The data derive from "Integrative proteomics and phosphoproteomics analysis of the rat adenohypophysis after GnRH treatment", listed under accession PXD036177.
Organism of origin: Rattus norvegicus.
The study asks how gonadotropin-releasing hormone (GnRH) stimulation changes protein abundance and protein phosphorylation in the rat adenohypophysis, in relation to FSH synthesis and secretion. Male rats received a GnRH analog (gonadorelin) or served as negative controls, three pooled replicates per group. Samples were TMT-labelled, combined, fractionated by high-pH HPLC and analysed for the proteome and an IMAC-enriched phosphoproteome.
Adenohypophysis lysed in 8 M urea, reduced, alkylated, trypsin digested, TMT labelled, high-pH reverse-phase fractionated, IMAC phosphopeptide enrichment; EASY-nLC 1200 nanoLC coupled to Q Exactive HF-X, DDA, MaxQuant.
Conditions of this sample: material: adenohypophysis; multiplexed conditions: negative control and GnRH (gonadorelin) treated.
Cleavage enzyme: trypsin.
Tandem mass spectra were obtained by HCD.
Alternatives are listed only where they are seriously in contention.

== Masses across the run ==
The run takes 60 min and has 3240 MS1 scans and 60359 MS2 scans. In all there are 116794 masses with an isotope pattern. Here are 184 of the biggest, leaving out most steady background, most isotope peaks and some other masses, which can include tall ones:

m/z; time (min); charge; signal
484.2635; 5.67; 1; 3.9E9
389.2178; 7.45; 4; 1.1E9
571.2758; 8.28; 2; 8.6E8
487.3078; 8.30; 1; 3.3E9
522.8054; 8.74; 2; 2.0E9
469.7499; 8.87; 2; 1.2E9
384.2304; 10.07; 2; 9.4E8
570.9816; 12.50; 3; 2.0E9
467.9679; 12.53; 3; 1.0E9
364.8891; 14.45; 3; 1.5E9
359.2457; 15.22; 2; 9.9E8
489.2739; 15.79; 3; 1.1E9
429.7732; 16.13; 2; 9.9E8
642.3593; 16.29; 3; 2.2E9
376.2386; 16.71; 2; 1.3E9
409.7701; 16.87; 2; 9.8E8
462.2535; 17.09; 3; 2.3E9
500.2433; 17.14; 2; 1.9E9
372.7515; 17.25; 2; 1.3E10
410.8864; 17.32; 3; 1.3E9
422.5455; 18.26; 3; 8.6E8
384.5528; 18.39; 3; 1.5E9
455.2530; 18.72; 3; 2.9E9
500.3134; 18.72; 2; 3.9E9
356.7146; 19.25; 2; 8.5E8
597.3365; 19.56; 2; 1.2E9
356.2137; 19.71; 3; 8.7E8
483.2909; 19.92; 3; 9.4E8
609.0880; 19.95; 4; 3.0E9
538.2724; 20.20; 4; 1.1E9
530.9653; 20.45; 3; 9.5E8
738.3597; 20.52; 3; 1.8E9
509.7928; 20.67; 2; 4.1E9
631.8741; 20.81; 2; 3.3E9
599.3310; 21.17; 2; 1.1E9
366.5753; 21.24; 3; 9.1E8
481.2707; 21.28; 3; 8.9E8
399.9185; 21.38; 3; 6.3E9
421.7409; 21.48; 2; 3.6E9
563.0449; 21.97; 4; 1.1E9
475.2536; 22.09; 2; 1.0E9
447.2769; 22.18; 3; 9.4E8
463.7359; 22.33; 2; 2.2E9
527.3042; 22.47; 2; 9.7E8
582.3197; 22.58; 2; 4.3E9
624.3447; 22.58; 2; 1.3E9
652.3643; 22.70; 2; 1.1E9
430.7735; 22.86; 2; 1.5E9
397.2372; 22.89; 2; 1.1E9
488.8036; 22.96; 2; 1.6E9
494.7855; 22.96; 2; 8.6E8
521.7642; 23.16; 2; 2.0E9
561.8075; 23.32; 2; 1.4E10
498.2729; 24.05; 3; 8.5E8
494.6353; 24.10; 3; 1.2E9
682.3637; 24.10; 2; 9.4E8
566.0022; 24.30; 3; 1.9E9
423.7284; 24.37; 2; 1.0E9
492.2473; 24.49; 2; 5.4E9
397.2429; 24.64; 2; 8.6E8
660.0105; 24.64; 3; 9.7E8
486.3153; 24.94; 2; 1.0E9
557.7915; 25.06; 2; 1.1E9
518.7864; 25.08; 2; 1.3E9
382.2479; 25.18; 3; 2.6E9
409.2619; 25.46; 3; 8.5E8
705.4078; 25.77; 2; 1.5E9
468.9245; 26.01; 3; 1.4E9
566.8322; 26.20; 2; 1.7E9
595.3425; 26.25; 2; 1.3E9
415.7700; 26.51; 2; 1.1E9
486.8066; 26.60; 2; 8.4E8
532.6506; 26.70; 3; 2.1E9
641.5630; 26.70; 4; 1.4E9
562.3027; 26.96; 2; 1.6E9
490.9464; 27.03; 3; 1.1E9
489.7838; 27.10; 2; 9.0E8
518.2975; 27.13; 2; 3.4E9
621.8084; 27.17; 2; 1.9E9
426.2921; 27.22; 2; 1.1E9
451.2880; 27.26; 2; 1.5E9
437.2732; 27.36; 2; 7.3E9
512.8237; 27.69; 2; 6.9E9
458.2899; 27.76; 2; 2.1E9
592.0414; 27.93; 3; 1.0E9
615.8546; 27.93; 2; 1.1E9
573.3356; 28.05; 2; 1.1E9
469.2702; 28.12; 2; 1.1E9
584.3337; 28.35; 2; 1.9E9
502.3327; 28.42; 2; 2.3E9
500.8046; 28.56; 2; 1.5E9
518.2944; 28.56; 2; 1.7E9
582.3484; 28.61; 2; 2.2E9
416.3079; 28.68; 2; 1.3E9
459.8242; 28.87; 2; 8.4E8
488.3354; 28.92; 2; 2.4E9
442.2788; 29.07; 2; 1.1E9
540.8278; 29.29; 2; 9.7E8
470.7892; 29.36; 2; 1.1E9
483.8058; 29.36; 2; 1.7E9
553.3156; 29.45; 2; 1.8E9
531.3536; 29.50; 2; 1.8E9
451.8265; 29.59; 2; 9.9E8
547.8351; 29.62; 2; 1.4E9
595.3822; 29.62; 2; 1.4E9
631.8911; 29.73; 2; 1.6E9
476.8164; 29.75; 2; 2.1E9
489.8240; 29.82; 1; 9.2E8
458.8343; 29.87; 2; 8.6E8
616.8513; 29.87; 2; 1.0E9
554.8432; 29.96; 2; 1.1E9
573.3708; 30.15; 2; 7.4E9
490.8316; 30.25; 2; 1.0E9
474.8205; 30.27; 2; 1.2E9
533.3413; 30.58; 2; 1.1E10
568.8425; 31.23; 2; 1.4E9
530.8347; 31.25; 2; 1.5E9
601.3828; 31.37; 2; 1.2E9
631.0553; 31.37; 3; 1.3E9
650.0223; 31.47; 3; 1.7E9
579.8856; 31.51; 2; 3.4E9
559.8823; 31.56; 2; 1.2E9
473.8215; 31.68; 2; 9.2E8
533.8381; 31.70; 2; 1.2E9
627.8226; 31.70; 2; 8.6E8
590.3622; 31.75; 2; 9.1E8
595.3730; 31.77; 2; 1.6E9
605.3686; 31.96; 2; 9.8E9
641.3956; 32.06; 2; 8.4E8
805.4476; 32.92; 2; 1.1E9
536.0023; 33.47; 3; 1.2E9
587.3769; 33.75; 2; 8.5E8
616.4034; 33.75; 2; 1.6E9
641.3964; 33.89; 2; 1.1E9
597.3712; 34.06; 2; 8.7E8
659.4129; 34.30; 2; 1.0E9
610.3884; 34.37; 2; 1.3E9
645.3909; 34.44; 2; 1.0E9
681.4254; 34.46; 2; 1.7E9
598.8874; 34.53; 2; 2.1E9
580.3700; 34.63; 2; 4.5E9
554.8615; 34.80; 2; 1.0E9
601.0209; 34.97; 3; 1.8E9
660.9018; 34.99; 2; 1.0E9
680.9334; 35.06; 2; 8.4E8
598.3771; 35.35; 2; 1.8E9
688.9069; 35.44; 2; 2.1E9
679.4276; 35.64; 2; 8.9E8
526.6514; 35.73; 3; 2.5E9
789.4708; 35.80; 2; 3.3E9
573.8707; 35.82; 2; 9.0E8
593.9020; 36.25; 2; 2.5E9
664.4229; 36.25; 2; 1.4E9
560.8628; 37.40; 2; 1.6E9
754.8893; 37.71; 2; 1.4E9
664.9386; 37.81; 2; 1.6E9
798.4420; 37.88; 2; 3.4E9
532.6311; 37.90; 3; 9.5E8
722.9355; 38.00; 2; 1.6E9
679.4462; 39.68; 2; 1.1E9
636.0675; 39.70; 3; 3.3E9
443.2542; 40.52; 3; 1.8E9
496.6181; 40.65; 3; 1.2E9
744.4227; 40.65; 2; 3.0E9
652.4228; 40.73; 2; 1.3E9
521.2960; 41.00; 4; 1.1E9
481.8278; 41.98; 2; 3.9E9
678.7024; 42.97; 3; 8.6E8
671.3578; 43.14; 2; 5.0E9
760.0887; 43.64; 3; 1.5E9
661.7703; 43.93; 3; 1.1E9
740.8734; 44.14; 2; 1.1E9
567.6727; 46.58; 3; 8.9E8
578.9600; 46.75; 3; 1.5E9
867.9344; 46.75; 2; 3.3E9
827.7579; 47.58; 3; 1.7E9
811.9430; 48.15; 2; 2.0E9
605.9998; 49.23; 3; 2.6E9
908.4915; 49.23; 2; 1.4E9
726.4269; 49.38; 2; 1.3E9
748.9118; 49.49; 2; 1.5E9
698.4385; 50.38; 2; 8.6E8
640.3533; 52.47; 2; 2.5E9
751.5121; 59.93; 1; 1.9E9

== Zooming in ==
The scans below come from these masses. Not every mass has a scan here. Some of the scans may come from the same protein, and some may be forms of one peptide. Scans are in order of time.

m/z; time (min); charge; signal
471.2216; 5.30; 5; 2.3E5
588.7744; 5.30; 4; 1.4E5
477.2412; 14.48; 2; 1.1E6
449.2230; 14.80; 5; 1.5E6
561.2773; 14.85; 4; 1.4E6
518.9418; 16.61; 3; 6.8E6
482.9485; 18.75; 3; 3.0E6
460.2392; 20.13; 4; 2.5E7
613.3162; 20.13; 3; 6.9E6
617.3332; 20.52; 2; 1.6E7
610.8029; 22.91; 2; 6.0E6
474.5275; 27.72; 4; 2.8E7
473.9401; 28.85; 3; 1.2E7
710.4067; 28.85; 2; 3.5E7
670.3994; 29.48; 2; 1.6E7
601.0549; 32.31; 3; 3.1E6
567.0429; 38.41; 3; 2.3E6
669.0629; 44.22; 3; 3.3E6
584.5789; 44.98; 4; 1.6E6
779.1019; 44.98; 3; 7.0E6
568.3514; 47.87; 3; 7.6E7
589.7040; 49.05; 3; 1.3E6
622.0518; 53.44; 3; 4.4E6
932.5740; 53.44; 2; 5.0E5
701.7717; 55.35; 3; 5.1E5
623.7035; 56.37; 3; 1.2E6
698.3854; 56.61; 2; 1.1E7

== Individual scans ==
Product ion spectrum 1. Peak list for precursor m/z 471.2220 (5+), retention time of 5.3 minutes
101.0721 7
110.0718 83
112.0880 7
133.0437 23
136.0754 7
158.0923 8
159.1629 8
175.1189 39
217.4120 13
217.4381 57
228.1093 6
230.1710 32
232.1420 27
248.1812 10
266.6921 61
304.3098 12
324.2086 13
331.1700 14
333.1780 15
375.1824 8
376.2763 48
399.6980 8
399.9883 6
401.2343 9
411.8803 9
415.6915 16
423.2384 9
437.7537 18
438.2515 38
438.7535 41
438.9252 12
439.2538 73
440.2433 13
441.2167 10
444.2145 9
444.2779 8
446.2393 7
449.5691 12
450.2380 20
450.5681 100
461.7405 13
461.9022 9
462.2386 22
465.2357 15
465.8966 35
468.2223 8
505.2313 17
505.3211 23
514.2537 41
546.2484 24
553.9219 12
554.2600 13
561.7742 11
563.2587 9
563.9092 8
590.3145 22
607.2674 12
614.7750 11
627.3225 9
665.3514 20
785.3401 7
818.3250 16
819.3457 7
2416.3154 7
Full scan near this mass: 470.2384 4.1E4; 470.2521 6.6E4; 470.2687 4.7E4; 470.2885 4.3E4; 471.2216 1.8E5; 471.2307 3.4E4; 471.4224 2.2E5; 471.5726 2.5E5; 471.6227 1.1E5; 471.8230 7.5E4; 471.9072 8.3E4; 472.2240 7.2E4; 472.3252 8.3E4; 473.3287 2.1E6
Top hit: [TMT6plex]-C[Carbamidomethyl]RDHTAGPHC[Carbamidomethyl]EHC[Carbamidomethyl]EK[TMT6plex], secure
Ion assignments:
  376.2763 y1
  505.3211 y2
  665.3514 y3
  333.1780 y3 2+
  546.2484 y6 2+
  614.7750 y7 2+
  331.1700 b3 2+
  399.6980 b4 2+
  514.2537 b7 2+
  563.2587 b12 3+
  441.2167 b5-H2O 2+
  554.2600 b8-NH3 2+
  110.0718 Imm-H
  112.0880 Imm-R-NH3
  133.0437 Imm-C(cam)
  230.1710 intact tag

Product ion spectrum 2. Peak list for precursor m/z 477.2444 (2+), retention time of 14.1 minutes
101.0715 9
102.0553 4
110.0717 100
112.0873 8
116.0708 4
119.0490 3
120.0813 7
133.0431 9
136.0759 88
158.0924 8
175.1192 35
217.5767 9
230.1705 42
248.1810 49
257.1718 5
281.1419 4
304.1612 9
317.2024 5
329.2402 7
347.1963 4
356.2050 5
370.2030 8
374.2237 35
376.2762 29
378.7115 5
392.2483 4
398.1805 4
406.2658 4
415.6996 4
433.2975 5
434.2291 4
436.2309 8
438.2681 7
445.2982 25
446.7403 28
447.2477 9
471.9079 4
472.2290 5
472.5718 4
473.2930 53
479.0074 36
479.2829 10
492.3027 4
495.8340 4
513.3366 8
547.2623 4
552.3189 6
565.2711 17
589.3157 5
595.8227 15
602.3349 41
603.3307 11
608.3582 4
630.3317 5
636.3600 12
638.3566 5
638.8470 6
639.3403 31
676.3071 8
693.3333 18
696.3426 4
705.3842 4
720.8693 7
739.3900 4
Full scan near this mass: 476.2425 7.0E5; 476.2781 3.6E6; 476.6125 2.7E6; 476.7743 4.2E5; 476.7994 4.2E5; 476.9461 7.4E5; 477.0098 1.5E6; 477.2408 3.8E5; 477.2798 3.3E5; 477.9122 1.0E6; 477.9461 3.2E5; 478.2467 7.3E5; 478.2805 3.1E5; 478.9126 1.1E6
Top hit: no confident match
Some peaks fit a peptide that may have been co-isolated: [TMT6plex]-VTGDHQENFR, 3+, precursor 477.91. Ions: y1 175.1192, y3 436.2309, y4 565.2711, b4 602.3349, y5 693.3333, b5 739.3900

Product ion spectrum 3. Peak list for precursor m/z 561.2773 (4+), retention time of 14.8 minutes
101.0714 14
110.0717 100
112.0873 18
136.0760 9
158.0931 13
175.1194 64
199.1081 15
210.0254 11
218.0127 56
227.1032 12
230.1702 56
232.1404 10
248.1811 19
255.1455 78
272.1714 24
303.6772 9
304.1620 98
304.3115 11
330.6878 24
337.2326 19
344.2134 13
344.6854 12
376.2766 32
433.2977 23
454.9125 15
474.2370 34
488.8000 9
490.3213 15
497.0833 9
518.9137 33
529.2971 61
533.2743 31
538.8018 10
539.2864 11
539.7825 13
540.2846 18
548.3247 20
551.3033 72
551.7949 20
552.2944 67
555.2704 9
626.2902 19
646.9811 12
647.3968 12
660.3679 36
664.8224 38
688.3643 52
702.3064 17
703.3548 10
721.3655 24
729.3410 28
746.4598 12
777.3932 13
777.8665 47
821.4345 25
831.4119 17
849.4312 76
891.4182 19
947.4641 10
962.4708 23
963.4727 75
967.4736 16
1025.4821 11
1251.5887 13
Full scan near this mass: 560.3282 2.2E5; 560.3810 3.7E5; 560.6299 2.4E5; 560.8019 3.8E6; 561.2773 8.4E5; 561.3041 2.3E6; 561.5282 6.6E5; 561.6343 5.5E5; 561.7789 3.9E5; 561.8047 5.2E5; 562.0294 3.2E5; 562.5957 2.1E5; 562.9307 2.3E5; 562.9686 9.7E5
Top hit: [TMT6plex]-TYGHPEGHYLRPGEDER, probable
Ion assignments:
  175.1194 y1
  304.1620 y2
  702.3064 y6
  664.8224 y11 2+
  729.3410 y12 2+
  777.8665 y13 2+
  518.9137 y13 3+
  551.3033 b3
  688.3643 b4
  344.6854 b4 2+
  646.9811 b15 3+
  158.0931 y1-NH3
  1025.4821 b16-H2O 2+
  660.3679 a4
  110.0717 Imm-H
  112.0873 Imm-R-NH3
  136.0760 Imm-Y
  230.1702 intact tag

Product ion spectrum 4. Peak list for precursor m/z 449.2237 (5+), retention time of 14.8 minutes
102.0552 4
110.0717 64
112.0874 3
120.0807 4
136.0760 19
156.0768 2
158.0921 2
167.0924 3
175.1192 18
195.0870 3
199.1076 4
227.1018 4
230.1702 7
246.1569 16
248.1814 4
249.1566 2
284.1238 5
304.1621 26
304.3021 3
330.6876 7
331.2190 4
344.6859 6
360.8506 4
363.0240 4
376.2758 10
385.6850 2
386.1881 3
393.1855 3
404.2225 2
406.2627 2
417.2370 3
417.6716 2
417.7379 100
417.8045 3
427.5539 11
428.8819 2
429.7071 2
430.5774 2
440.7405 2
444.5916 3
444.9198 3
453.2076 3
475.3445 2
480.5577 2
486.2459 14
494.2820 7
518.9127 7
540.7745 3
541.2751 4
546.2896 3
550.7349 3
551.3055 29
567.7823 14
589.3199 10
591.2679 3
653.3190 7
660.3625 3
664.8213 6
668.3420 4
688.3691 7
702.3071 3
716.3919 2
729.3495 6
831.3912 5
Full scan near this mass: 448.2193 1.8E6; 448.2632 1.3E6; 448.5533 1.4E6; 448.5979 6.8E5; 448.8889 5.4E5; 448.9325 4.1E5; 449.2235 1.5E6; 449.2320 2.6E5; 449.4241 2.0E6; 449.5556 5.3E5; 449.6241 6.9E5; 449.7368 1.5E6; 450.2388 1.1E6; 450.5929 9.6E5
The same neutral mass as scan 3, at another charge and at about the same time. Shared peaks include that scan's b4, b4 2+, y1, y2, y6, y11 2+, y12 2+ and y13 3+.
Top hit: [TMT6plex]-TYGHPEGHYLRPGEDER, secure
Ion assignments:
  175.1192 y1
  304.1621 y2
  702.3071 y6
  429.7071 y7 2+
  567.7823 y9 2+
  664.8213 y11 2+
  729.3495 y12 2+
  518.9127 y13 3+
  331.2190 b1
  494.2820 b2
  551.3055 b3
  688.3691 b4
  344.6859 b4 2+
  486.2459 b7 2+
  158.0921 y1-NH3
  167.0924 int GH-CO
  195.0870 int GH
  199.1076 int PE-CO
  227.1018 int PE
  284.1238 int PEG
  102.0552 Imm-E
  110.0717 Imm-H
  112.0874 Imm-R-NH3
  136.0760 Imm-Y
  230.1702 intact tag

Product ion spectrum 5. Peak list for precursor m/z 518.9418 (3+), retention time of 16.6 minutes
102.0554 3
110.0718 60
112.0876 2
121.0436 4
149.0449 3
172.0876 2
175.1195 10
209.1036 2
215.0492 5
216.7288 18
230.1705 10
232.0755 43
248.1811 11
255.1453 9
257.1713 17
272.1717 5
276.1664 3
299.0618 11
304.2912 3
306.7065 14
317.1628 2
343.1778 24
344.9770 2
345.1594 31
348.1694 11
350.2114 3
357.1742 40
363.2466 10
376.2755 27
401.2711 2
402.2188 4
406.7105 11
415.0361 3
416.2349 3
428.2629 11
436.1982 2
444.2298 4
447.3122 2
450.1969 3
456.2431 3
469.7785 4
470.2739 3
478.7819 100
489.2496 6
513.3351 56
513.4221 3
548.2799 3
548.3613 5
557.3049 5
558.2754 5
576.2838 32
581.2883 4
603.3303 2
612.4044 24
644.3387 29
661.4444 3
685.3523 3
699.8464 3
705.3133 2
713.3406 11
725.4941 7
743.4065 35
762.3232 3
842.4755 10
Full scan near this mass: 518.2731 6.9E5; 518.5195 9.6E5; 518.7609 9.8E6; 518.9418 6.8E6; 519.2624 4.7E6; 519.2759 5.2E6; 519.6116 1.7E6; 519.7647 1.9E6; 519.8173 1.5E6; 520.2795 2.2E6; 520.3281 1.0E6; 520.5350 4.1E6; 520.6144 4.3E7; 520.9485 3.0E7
Top hit: [TMT6plex]-GDSSHVVSEGVPR, secure
Ion assignments:
  175.1195 y1
  272.1717 y2
  428.2629 y4
  557.3049 y5
  644.3387 y6
  743.4065 y7
  842.4755 y8
  402.2188 b2
  489.2496 b3
  576.2838 b4
  713.3406 b5
  357.1742 b5 2+
  406.7105 b6 2+
  456.2431 b7 2+
  255.1453 y2-NH3
  558.2754 b4-H2O
  348.1694 b5-H2O 2+
  685.3523 a5
  102.0554 Imm-E
  110.0718 Imm-H
  112.0876 Imm-R-NH3
  230.1705 intact tag

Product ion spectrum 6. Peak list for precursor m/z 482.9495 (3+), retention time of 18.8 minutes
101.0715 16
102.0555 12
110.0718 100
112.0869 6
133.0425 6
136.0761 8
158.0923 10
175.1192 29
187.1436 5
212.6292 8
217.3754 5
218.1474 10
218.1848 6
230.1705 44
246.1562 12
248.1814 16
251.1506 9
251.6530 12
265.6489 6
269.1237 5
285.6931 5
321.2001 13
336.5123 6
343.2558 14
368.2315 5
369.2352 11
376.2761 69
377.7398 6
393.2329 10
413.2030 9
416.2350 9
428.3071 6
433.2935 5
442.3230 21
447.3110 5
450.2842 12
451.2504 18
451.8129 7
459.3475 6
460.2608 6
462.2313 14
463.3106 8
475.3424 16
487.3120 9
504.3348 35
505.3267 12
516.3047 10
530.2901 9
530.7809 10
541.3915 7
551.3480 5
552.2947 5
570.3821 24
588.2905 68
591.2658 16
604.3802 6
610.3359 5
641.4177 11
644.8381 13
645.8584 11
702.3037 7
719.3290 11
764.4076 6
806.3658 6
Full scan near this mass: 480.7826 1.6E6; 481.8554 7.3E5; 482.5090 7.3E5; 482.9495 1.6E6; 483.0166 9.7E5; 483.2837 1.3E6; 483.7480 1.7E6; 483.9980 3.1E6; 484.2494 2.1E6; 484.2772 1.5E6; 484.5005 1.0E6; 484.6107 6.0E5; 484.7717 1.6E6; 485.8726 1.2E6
Top hit: none found

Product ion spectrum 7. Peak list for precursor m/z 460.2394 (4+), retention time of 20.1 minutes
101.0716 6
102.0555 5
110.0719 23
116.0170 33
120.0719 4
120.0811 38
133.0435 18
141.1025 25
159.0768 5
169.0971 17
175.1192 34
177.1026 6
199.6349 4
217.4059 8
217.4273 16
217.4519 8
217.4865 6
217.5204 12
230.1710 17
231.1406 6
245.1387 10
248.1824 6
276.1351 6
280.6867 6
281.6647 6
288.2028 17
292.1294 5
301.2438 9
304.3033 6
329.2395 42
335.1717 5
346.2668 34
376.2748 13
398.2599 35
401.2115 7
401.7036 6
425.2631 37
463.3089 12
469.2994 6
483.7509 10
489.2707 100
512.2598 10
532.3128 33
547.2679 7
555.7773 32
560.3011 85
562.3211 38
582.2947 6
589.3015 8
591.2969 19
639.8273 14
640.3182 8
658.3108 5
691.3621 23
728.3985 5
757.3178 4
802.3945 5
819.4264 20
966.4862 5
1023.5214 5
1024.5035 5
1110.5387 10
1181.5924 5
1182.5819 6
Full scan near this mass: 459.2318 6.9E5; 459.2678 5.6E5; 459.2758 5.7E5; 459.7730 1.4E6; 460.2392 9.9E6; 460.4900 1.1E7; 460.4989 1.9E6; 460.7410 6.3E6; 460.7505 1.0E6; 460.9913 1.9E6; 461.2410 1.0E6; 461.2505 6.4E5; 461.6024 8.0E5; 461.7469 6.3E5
Top hit: [TMT6plex]-VC[Carbamidomethyl]APASGFQEHHIR, secure
Ion assignments:
  175.1192 y1
  288.2028 y2
  425.2631 y3
  562.3211 y4
  281.6647 y4 2+
  691.3621 y5
  819.4264 y6
  966.4862 y7
  483.7509 y7 2+
  1023.5214 y8
  512.2598 y8 2+
  1110.5387 y9
  555.7773 y9 2+
  1181.5924 y10
  591.2969 y10 2+
  639.8273 y11 2+
  329.2395 b1
  489.2707 b2
  560.3011 b3
  728.3985 b5
  802.3945 y6-NH3
  401.2115 y6-H2O 2+
  401.7036 y6-NH3 2+
  547.2679 y9-NH3 2+
  582.2947 y10-H2O 2+
  301.2438 a1
  532.3128 a3
  141.1025 int AP-CO
  159.0768 int AS
  169.0971 int AP
  276.1351 int FQ
  292.1294 int SGF
  101.0716 Imm-Q
  102.0555 Imm-E
  110.0719 Imm-H
  120.0811 Imm-F
  133.0435 Imm-C(cam)
  230.1710 intact tag

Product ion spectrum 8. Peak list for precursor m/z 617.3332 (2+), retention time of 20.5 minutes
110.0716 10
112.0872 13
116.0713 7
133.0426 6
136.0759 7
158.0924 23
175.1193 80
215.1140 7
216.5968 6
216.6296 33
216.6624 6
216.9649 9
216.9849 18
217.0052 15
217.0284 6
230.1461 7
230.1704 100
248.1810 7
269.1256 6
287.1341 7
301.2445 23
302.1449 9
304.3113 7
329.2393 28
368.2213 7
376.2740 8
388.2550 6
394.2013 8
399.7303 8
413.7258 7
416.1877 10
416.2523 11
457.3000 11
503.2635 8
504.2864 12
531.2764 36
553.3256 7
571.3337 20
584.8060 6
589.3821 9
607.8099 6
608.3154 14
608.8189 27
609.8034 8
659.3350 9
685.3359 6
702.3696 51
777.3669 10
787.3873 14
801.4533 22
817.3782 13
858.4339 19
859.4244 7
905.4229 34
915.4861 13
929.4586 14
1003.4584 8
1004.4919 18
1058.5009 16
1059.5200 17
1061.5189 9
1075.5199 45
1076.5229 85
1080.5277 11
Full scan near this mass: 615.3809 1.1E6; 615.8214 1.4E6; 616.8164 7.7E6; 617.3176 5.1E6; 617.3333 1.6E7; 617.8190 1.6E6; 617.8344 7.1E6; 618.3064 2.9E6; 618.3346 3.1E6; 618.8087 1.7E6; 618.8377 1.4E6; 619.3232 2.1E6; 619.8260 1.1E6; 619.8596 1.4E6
Top hit: [TMT6plex]-VQNMVNSGR, secure
Ion assignments:
  175.1193 y1
  777.3669 y7
  905.4229 y8
  329.2393 b1
  457.3000 b2
  571.3337 b3
  702.3696 b4
  801.4533 b5
  915.4861 b6
  158.0924 y1-NH3
  215.1140 y2-NH3
  302.1449 y3-NH3
  416.1877 y4-NH3
  553.3256 b3-H2O
  301.2445 a1
  608.3154 prec-H2O 2+
  608.8189 prec-NH3 2+
  112.0872 Imm-R-NH3
  230.1704 intact tag

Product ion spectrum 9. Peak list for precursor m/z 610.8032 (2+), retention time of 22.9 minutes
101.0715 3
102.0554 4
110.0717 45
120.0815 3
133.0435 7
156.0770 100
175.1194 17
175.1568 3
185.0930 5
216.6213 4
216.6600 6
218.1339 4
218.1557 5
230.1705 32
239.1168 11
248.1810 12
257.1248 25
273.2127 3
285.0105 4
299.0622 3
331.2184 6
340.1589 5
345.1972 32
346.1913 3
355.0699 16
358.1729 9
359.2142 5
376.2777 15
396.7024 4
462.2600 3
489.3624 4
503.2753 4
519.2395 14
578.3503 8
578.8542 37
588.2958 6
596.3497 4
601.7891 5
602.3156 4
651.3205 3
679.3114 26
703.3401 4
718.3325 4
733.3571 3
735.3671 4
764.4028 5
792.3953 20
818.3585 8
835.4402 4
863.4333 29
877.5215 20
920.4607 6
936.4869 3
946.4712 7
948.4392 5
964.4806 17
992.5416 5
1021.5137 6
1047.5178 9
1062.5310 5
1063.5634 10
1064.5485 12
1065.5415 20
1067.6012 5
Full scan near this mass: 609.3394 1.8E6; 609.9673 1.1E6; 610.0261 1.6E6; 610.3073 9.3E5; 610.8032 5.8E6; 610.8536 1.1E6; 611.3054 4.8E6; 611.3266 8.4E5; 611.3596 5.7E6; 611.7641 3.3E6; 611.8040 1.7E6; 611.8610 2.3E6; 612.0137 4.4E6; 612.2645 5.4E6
Top hit: [TMT6plex]-TMGC[Carbamidomethyl]LATTH, secure
Ion assignments:
  156.0770 y1
  257.1248 y2
  358.1729 y3
  331.2184 b1
  462.2600 b2
  679.3114 b4
  792.3953 b5
  863.4333 b6
  964.4806 b7
  239.1168 y2-H2O
  340.1589 y3-H2O
  946.4712 b7-H2O
  1047.5178 b8-H2O
  651.3205 a4
  764.4028 a5
  835.4402 a6
  936.4869 a7
  110.0717 Imm-H
  133.0435 Imm-C(cam)
  230.1705 intact tag

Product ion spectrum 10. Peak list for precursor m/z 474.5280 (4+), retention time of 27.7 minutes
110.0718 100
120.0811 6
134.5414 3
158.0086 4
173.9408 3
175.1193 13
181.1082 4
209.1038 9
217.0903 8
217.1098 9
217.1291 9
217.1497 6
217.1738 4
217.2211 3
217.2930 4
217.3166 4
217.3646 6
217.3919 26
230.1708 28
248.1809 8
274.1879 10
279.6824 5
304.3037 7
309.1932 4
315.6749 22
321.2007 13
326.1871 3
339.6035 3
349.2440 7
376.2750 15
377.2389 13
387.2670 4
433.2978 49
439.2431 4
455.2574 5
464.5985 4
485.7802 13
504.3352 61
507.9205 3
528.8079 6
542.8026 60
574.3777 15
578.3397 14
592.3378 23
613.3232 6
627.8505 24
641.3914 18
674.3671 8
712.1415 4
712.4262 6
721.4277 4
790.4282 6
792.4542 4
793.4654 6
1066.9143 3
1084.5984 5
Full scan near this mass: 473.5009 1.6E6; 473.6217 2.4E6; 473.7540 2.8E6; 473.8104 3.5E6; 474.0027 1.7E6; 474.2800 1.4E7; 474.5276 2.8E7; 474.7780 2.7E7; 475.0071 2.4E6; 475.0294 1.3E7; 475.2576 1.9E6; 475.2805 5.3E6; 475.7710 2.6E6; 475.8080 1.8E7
Top hit: [TMT6plex]-REDLLNNVAHAGK[TMT6plex], secure
Ion assignments:
  376.2750 y1
  433.2978 y2
  217.1497 y2 2+
  504.3352 y3
  641.3914 y4
  321.2007 y4 2+
  712.4262 y5
  315.6749 b3 2+
  485.7802 b6 2+
  1084.5984 b7
  542.8026 b7 2+
  592.3378 b8 2+
  627.8505 b9 2+
  464.5985 b10 3+
  613.3232 b3-NH3
  181.1082 int AH-CO
  209.1038 int AH
  110.0718 Imm-H
  230.1708 intact tag

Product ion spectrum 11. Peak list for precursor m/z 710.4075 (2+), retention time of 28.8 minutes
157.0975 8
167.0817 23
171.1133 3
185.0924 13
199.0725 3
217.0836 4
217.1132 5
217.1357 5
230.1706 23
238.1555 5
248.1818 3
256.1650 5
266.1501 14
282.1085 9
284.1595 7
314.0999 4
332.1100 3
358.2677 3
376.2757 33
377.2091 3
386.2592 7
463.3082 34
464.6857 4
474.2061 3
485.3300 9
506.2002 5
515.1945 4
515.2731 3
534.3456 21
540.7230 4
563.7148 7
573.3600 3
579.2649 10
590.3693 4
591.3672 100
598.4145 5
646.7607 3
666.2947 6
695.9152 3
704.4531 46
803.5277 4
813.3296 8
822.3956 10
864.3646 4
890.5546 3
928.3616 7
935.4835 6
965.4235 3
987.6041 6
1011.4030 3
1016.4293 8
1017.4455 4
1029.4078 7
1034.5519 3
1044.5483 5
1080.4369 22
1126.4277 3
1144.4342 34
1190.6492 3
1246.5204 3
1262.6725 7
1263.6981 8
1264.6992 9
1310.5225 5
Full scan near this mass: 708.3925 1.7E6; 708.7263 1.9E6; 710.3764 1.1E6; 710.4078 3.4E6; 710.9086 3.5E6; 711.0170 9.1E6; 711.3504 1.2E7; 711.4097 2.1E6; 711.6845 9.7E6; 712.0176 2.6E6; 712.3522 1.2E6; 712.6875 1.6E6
Top hit: [TMT6plex]-GVVLGGC[Carbamidomethyl]GDK[TMT6plex], probable
Ion assignments:
  376.2757 y1
  822.3956 y6
  935.4835 y7
  1034.5519 y8
  386.2592 b2
  485.3300 b3
  598.4145 b4
  358.2677 a2
  230.1706 intact tag
Likely interfering peptide: [TMT6plex]-M[Oxidation]SDSM[Oxidation]DTDPSVLGASK[TMT6plex], 3+, precursor 711.02. Ions: y2 463.3082, y3 534.3456, b3 579.2649, y4 591.3672, b4 666.2947, y5 704.4531, b5 813.3296, y7 890.5546, b6 928.3616, y8 987.6041, b7 1029.4078, b8 1144.4342

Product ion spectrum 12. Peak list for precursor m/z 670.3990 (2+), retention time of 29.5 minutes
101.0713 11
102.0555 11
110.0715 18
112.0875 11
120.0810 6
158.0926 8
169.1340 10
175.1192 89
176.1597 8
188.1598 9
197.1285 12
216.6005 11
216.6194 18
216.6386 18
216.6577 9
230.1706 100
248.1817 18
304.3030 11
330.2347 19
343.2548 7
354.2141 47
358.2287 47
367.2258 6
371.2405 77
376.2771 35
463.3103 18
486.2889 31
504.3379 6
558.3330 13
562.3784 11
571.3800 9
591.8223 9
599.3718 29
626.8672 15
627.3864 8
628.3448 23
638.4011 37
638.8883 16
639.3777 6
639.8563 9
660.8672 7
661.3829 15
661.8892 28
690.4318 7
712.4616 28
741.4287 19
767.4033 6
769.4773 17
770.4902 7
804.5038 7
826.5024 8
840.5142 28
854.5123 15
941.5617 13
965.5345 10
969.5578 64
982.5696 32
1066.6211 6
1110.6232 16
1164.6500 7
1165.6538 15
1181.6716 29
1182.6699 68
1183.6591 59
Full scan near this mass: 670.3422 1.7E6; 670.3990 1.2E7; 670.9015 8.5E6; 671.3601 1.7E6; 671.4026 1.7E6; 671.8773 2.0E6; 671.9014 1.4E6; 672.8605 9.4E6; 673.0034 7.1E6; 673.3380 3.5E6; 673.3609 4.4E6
Top hit: [TMT6plex]-QQLLGAEPVR, secure
Ion assignments:
  175.1192 y1
  371.2405 y3
  628.3448 y6
  741.4287 y7
  854.5123 y8
  982.5696 y9
  358.2287 b1
  486.2889 b2
  599.3718 b3
  712.4616 b4
  769.4773 b5
  840.5142 b6
  969.5578 b7
  1066.6211 b8
  158.0926 y1-NH3
  354.2141 y3-NH3
  965.5345 y9-NH3
  330.2347 a1
  571.3800 a3
  941.5617 a7
  661.8892 prec-NH3 2+
  169.1340 int PV-CO
  197.1285 int PV
  101.0713 Imm-Q
  102.0555 Imm-E
  112.0875 Imm-R-NH3
  230.1706 intact tag

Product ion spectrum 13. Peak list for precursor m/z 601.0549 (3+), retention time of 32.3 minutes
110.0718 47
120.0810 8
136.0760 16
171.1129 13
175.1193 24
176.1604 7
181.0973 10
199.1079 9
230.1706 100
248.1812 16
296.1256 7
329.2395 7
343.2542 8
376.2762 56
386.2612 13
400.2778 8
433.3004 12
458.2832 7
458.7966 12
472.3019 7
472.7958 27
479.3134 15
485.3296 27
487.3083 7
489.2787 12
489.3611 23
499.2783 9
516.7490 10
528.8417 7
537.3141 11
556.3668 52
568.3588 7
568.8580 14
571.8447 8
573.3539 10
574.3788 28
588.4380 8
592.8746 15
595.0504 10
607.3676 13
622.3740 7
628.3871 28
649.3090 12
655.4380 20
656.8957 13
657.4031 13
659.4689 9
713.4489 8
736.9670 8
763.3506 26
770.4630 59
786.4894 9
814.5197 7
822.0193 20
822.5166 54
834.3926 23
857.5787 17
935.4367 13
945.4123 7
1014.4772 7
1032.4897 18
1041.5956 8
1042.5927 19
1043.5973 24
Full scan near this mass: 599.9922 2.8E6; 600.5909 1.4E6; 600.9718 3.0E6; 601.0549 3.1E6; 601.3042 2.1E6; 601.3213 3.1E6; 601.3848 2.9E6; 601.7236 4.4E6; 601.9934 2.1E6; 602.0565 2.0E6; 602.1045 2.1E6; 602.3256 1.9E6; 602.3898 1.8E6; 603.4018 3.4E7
Top hit: [TMT6plex]-VEK[TMT6plex]EPTAVLK[TMT6plex], secure
Ion assignments:
  376.2762 y1
  489.3611 y2
  588.4380 y3
  659.4689 y4
  857.5787 y6
  736.9670 y9 2+
  329.2395 b1
  458.2832 b2
  472.7958 b4 2+
  571.8447 b6 2+
  607.3676 b7 2+
  656.8957 b8 2+
  713.4489 b9 2+
  595.0504 prec-H2O 3+
  230.1706 intact tag
  657.4031 b8 2+ isotope

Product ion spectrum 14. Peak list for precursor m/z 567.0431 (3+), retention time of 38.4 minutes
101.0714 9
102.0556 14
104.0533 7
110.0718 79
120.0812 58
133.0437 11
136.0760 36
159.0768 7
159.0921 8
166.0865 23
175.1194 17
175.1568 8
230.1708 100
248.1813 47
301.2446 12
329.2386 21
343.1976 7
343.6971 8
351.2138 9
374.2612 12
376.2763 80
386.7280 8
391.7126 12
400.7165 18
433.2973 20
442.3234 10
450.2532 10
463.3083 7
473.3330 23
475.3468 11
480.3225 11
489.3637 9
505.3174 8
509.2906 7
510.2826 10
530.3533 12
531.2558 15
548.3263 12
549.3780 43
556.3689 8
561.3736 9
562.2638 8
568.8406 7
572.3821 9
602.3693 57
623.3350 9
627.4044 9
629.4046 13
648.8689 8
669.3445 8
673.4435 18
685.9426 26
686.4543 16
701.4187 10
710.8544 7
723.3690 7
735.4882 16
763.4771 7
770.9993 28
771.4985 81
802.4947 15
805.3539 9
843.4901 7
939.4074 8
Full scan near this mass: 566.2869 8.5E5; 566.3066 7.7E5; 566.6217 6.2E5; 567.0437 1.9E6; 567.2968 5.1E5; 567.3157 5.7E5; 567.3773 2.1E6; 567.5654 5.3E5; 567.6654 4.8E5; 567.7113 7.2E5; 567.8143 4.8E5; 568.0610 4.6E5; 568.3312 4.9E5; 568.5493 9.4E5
Top hit: [TMT6plex]-VLNALK[TMT6plex]PEK[TMT6plex], secure
Ion assignments:
  376.2763 y1
  505.3174 y2
  602.3693 y3
  480.3225 y4 2+
  572.3821 y6 2+
  629.4046 y7 2+
  685.9426 y8 2+
  329.2386 b1
  442.3234 b2
  556.3689 b3
  627.4044 b4
  549.3780 b6 2+
  301.2446 a1
  561.3736 prec-NH3 3+
  102.0556 Imm-E
  230.1708 intact tag

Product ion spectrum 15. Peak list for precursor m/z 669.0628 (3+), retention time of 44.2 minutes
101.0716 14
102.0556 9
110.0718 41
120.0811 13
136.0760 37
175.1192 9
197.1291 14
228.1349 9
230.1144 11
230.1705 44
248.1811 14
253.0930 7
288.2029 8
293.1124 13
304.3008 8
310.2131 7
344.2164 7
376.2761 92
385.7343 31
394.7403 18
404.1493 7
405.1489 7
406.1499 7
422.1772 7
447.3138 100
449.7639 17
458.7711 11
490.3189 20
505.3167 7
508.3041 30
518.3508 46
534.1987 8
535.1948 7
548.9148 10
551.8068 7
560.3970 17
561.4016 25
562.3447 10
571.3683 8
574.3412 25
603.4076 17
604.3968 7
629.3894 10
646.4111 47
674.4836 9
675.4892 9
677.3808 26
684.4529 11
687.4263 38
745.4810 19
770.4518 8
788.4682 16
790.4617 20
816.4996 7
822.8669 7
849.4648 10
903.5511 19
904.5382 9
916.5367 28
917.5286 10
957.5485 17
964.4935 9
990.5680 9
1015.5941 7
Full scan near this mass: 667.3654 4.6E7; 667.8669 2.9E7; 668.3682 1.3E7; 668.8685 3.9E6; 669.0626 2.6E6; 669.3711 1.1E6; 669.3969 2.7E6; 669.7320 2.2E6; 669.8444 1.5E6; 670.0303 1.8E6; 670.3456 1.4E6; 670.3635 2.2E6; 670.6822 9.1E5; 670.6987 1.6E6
Top hit: [TMT6plex]-TTAALTQVSSAVQAAK[TMT6plex], secure
Ion assignments:
  376.2761 y1
  447.3138 y2
  518.3508 y3
  646.4111 y4
  745.4810 y5
  816.4996 y6
  903.5511 y7
  990.5680 y8
  574.3412 b4
  687.4263 b5
  788.4682 b6
  916.5367 b7
  1015.5941 b8
  629.3894 y4-NH3
  770.4518 b6-H2O
  228.1349 int QV
  230.1144 int TQ
  101.0716 Imm-Q
  230.1705 intact tag

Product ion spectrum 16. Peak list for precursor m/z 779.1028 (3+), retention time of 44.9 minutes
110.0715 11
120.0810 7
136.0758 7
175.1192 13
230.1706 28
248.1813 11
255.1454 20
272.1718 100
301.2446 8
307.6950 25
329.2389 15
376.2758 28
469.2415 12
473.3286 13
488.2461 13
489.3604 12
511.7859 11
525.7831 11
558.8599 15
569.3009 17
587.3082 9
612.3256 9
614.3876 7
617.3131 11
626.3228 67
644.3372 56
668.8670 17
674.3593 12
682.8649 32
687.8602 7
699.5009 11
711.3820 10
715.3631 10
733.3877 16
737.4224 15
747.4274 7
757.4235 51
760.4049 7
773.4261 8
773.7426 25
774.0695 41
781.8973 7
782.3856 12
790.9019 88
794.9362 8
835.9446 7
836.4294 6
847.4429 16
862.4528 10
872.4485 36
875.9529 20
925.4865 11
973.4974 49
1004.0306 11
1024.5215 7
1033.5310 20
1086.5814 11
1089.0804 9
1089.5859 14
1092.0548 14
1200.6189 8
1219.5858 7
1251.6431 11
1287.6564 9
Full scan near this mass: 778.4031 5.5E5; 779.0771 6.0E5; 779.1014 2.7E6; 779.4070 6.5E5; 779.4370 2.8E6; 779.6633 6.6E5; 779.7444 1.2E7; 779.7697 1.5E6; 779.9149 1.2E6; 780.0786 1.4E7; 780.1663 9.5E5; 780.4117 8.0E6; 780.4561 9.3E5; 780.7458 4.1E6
Top hit: [TMT6plex]-VFGVDDNQDFNRPIIK[TMT6plex], probable
Ion assignments:
  376.2758 y1
  489.3604 y2
  699.5009 y4
  558.8599 y7 2+
  737.4224 y10 2+
  794.9362 y11 2+
  1004.0306 y15 2+
  329.2389 b1
  747.4274 b5
  862.4528 b6
  1219.5858 b9
  614.3876 b4-H2O
  301.2446 a1
  773.4261 prec-NH3 3+
  120.0810 Imm-F
  230.1706 intact tag

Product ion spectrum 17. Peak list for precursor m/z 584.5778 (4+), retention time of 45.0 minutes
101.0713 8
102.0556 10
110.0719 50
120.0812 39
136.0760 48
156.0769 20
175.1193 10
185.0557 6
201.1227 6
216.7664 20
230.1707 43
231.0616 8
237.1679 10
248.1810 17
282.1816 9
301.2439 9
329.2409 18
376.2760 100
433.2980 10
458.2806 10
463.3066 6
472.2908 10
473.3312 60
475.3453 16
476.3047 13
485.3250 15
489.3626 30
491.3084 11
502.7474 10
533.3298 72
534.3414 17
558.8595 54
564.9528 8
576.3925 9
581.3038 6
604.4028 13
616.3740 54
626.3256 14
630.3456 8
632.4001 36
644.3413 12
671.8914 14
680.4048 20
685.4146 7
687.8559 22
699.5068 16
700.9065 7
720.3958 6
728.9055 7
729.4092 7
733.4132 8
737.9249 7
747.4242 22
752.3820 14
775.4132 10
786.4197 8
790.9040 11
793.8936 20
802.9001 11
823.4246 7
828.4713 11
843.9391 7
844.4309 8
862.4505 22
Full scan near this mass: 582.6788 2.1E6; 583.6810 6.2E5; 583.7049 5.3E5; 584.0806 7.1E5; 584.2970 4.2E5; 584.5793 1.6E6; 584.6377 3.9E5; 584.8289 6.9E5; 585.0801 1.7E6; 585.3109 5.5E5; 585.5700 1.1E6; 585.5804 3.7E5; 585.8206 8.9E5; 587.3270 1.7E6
The same neutral mass as scan 16, in a different charge state and at about the same time. Recurring here: that scan's b1, b5, b6, y1, y2, y4 and y7 2+.
Top hit: [TMT6plex]-VFGVDDNQDFNRPIIK[TMT6plex], secure
Ion assignments:
  376.2760 y1
  489.3626 y2
  699.5068 y4
  485.3250 y6 2+
  558.8595 y7 2+
  616.3740 y8 2+
  680.4048 y9 2+
  329.2409 b1
  476.3047 b2
  533.3298 b3
  632.4001 b4
  747.4242 b5
  862.4505 b6
  671.8914 y9-NH3 2+
  728.9055 y10-NH3 2+
  786.4197 y11-NH3 2+
  843.9391 y12-NH3 2+
  729.4092 b5-H2O
  844.4309 b6-H2O
  301.2439 a1
  604.4028 a4
  231.0616 int DD
  101.0713 Imm-Q
  120.0812 Imm-F
  230.1707 intact tag

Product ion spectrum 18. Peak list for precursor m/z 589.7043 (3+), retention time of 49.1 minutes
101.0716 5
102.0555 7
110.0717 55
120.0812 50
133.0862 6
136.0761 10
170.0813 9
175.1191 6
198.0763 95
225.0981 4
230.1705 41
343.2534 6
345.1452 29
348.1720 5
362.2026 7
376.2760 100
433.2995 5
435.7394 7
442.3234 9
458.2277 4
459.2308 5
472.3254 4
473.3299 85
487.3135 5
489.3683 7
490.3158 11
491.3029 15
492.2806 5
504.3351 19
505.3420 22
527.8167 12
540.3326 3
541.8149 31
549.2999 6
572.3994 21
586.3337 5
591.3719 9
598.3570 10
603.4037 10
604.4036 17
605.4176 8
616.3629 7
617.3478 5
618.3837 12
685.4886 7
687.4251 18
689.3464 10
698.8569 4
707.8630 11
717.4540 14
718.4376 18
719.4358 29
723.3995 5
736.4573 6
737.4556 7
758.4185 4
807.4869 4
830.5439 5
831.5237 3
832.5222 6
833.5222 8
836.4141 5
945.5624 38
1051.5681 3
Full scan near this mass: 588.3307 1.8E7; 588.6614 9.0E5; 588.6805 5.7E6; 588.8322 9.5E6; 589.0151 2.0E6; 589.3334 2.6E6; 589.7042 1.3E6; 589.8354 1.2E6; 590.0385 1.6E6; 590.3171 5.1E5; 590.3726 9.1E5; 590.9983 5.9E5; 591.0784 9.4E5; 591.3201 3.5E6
Top hit: [TMT6plex]-FQLVIDHLVPK[TMT6plex], secure
Ion assignments:
  376.2760 y1
  473.3299 y2
  572.3994 y3
  685.4886 y4
  618.3837 b3
  717.4540 b4
  830.5439 b5
  945.5624 b6
  541.8149 b7 2+
  598.3570 b8 2+
  687.4251 y10-NH3 2+
  101.0716 Imm-Q
  110.0717 Imm-H
  120.0812 Imm-F
  230.1705 intact tag

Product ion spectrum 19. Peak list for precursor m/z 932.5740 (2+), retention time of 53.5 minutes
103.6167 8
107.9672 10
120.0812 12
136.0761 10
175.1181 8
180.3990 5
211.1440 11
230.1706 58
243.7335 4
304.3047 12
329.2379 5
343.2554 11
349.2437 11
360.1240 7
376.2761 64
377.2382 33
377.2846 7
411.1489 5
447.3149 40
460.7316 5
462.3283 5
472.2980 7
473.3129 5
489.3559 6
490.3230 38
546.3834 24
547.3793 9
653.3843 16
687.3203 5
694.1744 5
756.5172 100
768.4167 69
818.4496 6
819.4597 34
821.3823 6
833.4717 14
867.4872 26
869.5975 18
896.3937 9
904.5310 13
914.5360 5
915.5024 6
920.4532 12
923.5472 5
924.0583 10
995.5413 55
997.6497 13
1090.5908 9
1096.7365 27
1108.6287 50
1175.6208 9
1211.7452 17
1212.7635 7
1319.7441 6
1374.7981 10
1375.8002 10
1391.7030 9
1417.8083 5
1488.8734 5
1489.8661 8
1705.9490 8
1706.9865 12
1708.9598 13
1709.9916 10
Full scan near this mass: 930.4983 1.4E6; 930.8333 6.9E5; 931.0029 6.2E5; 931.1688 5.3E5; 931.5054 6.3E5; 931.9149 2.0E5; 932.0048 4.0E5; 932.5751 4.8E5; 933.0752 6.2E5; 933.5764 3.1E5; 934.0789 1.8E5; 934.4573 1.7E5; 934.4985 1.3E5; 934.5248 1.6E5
Top hit: [TMT6plex]-FLYDVQLPIVAK[TMT6plex], secure
Ion assignments:
  376.2761 y1
  447.3149 y2
  546.3834 y3
  756.5172 y5
  869.5975 y6
  997.6497 y7
  1096.7365 y8
  1211.7452 y9
  1374.7981 y10
  377.2382 b1
  490.3230 b2
  653.3843 b3
  768.4167 b4
  867.4872 b5
  995.5413 b6
  1108.6287 b7
  1417.8083 b10
  1488.8734 b11
  349.2437 a1
  462.3283 a2
  924.0583 prec-NH3 2+
  211.1440 int LP
  120.0812 Imm-F
  136.0761 Imm-Y
  230.1706 intact tag
  1375.8002 y10 isotope
  1489.8661 b11 isotope

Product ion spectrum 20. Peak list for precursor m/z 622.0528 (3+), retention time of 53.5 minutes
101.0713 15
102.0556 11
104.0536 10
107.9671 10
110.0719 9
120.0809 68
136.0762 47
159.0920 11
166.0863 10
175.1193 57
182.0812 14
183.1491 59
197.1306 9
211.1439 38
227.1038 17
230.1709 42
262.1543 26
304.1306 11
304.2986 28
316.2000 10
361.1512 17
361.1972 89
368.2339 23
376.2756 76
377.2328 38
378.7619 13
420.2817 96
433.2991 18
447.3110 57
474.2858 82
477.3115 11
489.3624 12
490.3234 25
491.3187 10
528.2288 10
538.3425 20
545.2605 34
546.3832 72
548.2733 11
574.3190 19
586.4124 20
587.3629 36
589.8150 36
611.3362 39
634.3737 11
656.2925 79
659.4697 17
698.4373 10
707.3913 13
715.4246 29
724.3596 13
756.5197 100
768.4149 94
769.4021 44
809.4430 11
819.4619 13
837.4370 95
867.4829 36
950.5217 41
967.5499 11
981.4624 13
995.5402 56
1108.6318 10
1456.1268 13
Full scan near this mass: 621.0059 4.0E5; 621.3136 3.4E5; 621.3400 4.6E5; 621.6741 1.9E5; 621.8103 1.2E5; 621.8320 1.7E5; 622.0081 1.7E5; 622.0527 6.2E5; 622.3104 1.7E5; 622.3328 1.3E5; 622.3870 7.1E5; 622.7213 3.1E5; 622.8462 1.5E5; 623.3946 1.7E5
Same neutral mass as scan 19, in a different charge state and at about the same time. Shared peaks include that scan's b4, b5, b6, b7, y1, y2, y3 and y5.
Top hit: [TMT6plex]-FLYDVQLPIVAK[TMT6plex], secure
Ion assignments:
  376.2756 y1
  447.3110 y2
  546.3832 y3
  659.4697 y4
  756.5197 y5
  378.7619 y5 2+
  490.3234 b2
  768.4149 b4
  867.4829 b5
  995.5402 b6
  1108.6318 b7
  967.5499 a6
  101.0713 Imm-Q
  120.0809 Imm-F
  136.0762 Imm-Y
  230.1709 intact tag

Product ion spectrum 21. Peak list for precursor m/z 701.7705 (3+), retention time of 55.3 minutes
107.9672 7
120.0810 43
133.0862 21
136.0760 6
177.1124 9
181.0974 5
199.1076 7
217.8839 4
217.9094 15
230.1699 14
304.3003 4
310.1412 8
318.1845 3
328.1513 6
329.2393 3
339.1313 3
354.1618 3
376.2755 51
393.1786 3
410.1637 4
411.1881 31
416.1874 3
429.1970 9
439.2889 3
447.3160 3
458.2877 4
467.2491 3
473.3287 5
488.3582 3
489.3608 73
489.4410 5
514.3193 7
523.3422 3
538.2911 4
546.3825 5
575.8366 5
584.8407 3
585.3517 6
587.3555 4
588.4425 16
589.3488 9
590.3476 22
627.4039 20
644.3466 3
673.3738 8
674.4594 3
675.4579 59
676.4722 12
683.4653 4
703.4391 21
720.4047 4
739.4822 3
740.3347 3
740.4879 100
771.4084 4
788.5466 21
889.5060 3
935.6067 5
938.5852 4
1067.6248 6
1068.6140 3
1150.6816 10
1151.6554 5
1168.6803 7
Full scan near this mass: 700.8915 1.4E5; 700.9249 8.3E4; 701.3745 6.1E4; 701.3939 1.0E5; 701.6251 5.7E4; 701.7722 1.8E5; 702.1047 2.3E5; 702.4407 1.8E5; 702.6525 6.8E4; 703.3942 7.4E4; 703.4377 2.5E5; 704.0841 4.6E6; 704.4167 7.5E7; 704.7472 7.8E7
Top hit: [TMT6plex]-VNALLPTETFISVIK[TMT6plex], secure
Ion assignments:
  376.2755 y1
  489.3608 y2
  675.4579 y4
  788.5466 y5
  935.6067 y6
  329.2393 b1
  514.3193 b3
  627.4039 b4
  740.4879 b5
  938.5852 b7
  1067.6248 b8
  1168.6803 b9
  1151.6554 b9-NH3
  181.0974 int PT-H2O
  199.1076 int PT
  310.1412 int PTE-H2O
  328.1513 int PTE
  429.1970 int PTET
  120.0810 Imm-F
  230.1699 intact tag

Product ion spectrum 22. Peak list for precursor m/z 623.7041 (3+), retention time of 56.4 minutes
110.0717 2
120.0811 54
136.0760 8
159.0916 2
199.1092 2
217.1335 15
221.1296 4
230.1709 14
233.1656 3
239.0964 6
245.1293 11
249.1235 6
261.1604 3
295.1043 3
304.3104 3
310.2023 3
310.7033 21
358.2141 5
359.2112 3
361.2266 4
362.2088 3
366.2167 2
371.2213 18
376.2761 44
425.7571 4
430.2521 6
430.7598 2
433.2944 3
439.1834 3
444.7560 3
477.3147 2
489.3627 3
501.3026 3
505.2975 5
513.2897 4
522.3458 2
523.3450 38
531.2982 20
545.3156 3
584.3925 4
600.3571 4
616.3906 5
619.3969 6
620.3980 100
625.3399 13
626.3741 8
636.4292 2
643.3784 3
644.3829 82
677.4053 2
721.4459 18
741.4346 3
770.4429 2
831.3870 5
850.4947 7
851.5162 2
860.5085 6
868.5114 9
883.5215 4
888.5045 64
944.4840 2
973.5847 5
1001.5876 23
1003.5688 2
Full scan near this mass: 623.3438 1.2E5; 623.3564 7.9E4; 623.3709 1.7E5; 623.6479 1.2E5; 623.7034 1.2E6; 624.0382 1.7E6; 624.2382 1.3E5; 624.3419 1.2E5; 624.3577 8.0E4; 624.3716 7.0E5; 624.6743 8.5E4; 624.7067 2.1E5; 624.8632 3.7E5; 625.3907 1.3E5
Top hit: [TMT6plex]-EATLPFLFTPFK[TMT6plex], secure
Ion assignments:
  376.2761 y1
  523.3450 y2
  620.3980 y3
  310.7033 y3 2+
  721.4459 y4
  361.2266 y4 2+
  868.5114 y5
  359.2112 b1
  430.2521 b2
  531.2982 b3
  644.3829 b4
  741.4346 b5
  888.5045 b6
  1001.5876 b7
  425.7571 y5-H2O 2+
  513.2897 b3-H2O
  626.3741 b4-H2O
  616.3906 a4
  860.5085 a6
  199.1092 int TP
  217.1335 int PF-CO
  221.1296 int FT-CO
  233.1656 int FL-CO
  245.1293 int PF
  249.1235 int FT
  261.1604 int FL
  358.2141 int LPF
  362.2088 int LFT
  120.0811 Imm-F
  230.1709 intact tag

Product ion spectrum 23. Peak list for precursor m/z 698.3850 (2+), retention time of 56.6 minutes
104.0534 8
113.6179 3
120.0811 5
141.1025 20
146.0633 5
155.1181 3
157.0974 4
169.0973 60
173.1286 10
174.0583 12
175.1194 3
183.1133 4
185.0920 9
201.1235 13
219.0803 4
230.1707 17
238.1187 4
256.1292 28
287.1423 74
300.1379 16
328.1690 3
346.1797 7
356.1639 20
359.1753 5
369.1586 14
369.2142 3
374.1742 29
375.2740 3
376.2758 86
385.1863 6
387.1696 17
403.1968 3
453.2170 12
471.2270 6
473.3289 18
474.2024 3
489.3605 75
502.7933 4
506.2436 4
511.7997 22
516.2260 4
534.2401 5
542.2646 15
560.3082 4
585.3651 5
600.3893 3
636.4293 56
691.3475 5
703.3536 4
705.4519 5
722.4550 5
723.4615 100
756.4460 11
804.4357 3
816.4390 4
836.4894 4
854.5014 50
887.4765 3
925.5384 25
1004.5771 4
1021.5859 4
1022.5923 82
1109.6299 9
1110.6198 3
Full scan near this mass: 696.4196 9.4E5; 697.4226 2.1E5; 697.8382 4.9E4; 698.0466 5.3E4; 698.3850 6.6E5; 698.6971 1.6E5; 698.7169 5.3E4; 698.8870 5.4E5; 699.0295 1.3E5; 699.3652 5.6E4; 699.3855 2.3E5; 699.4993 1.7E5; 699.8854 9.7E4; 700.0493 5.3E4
Top hit: [Acetyl]-MLSPAMSFLK[TMT6plex], secure
Ion assignments:
  376.2758 y1
  489.3605 y2
  636.4293 y3
  723.4615 y4
  854.5014 y5
  925.5384 y6
  1022.5923 y7
  511.7997 y7 2+
  1109.6299 y8
  174.0583 b1
  287.1423 b2
  374.1742 b3
  471.2270 b4
  542.2646 b5
  705.4519 y4-H2O
  836.4894 y5-H2O
  1004.5771 y7-H2O
  502.7933 y7-H2O 2+
  356.1639 b3-H2O
  453.2170 b4-H2O
  146.0633 a1
  346.1797 a3
  141.1025 int PA-CO
  157.0974 int SP-CO
  169.0973 int PA
  173.1286 int LS-CO
  183.1133 int LS-H2O
  185.0920 int SP
  201.1235 int LS
  219.0803 int MS
  238.1187 int SPA-H2O
  256.1292 int SPA
  300.1379 int PAM
  369.2142 int LSPA
  387.1696 int SPAM
  534.2401 int PAMSF
  104.0534 Imm-M
  120.0811 Imm-F
  230.1707 intact tag
Likely interfering peptide: [TMT6plex]-AVC[Carbamidomethyl]MLSNTTAIAEAWAR, 3+, precursor 698.70. Ions: y1 175.1194, b3 560.3082, b4 691.3475, y6 703.3536, b5 804.4357, y7 816.4390, y8 887.4765

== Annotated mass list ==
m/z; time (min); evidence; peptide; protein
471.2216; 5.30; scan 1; [TMT6plex]-C[Carbamidomethyl]RDHTAGPHC[Carbamidomethyl]EHC[Carbamidomethyl]EK[TMT6plex]; Lamc3
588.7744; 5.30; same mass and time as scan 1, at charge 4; [TMT6plex]-C[Carbamidomethyl]RDHTAGPHC[Carbamidomethyl]EHC[Carbamidomethyl]EK[TMT6plex]; Lamc3
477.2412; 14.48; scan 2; not assigned; -
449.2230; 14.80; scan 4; [TMT6plex]-TYGHPEGHYLRPGEDER; Lamc3
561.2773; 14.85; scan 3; [TMT6plex]-TYGHPEGHYLRPGEDER; Lamc3
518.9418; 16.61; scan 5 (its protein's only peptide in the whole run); [TMT6plex]-GDSSHVVSEGVPR; Bloc1s4 (rests on one peptide)
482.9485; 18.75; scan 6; not assigned; -
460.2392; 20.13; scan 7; [TMT6plex]-VC[Carbamidomethyl]APASGFQEHHIR; Lamc3
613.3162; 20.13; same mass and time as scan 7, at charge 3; [TMT6plex]-VC[Carbamidomethyl]APASGFQEHHIR; Lamc3
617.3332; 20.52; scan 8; [TMT6plex]-VQNMVNSGR; Mthfd1l
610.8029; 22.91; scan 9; [TMT6plex]-TMGC[Carbamidomethyl]LATTH; Abat
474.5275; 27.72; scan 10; [TMT6plex]-REDLLNNVAHAGK[TMT6plex]; Abat
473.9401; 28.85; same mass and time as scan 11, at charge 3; [TMT6plex]-GVVLGGC[Carbamidomethyl]GDK[TMT6plex]; Abat
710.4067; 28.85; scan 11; [TMT6plex]-GVVLGGC[Carbamidomethyl]GDK[TMT6plex]; Abat
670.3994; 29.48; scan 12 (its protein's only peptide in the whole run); [TMT6plex]-QQLLGAEPVR; Ubxn6 (rests on one peptide)
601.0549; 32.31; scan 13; [TMT6plex]-VEK[TMT6plex]EPTAVLK[TMT6plex]; Heatr1
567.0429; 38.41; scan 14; [TMT6plex]-VLNALK[TMT6plex]PEK[TMT6plex]; Mthfd1l
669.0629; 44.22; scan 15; [TMT6plex]-TTAALTQVSSAVQAAK[TMT6plex]; Lamc3
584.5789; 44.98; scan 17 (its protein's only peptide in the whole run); [TMT6plex]-VFGVDDNQDFNRPIIK[TMT6plex]; Cep170 (rests on one peptide)
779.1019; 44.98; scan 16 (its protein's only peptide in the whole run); [TMT6plex]-VFGVDDNQDFNRPIIK[TMT6plex]; Cep170 (rests on one peptide)
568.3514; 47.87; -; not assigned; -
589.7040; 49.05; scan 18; [TMT6plex]-FQLVIDHLVPK[TMT6plex]; Heatr1
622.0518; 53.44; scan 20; [TMT6plex]-FLYDVQLPIVAK[TMT6plex]; Mthfd1l
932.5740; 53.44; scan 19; [TMT6plex]-FLYDVQLPIVAK[TMT6plex]; Mthfd1l
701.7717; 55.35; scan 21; [TMT6plex]-VNALLPTETFISVIK[TMT6plex]; Heatr1
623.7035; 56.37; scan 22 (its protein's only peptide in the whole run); [TMT6plex]-EATLPFLFTPFK[TMT6plex]; Pign (rests on one peptide)
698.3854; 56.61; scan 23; [Acetyl]-MLSPAMSFLK[TMT6plex]; Clns1a

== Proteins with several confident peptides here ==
- Scans 1, 3, 4, 7 and 15: 4 peptides of Laminin subunit gamma 3 (Lamc3, A0ABK0LIN4). These scans cover residues 230-246, 415-429, 548-561 and 1372-1387 of its 1637 residues.
- Scans 8, 14, 19 and 20: 3 peptides of Monofunctional C1-tetrahydrofolate synthase, mitochondrial (Mthfd1l, B2GUZ3). These scans cover residues 168-176, 326-334 and 856-867 of its 977 residues.
- Scans 9, 10 and 11: 3 peptides of 4-aminobutyrate aminotransferase, mitochondrial (Abat, P50554). These scans cover residues 221-229, 401-413 and 461-470 of its 500 residues.
- Scans 13, 18 and 21: 3 peptides of HEAT repeat-containing protein 1 (Heatr1, M0R3U0). These scans cover residues 952-962, 1045-1054 and 1590-1604 of its 2143 residues.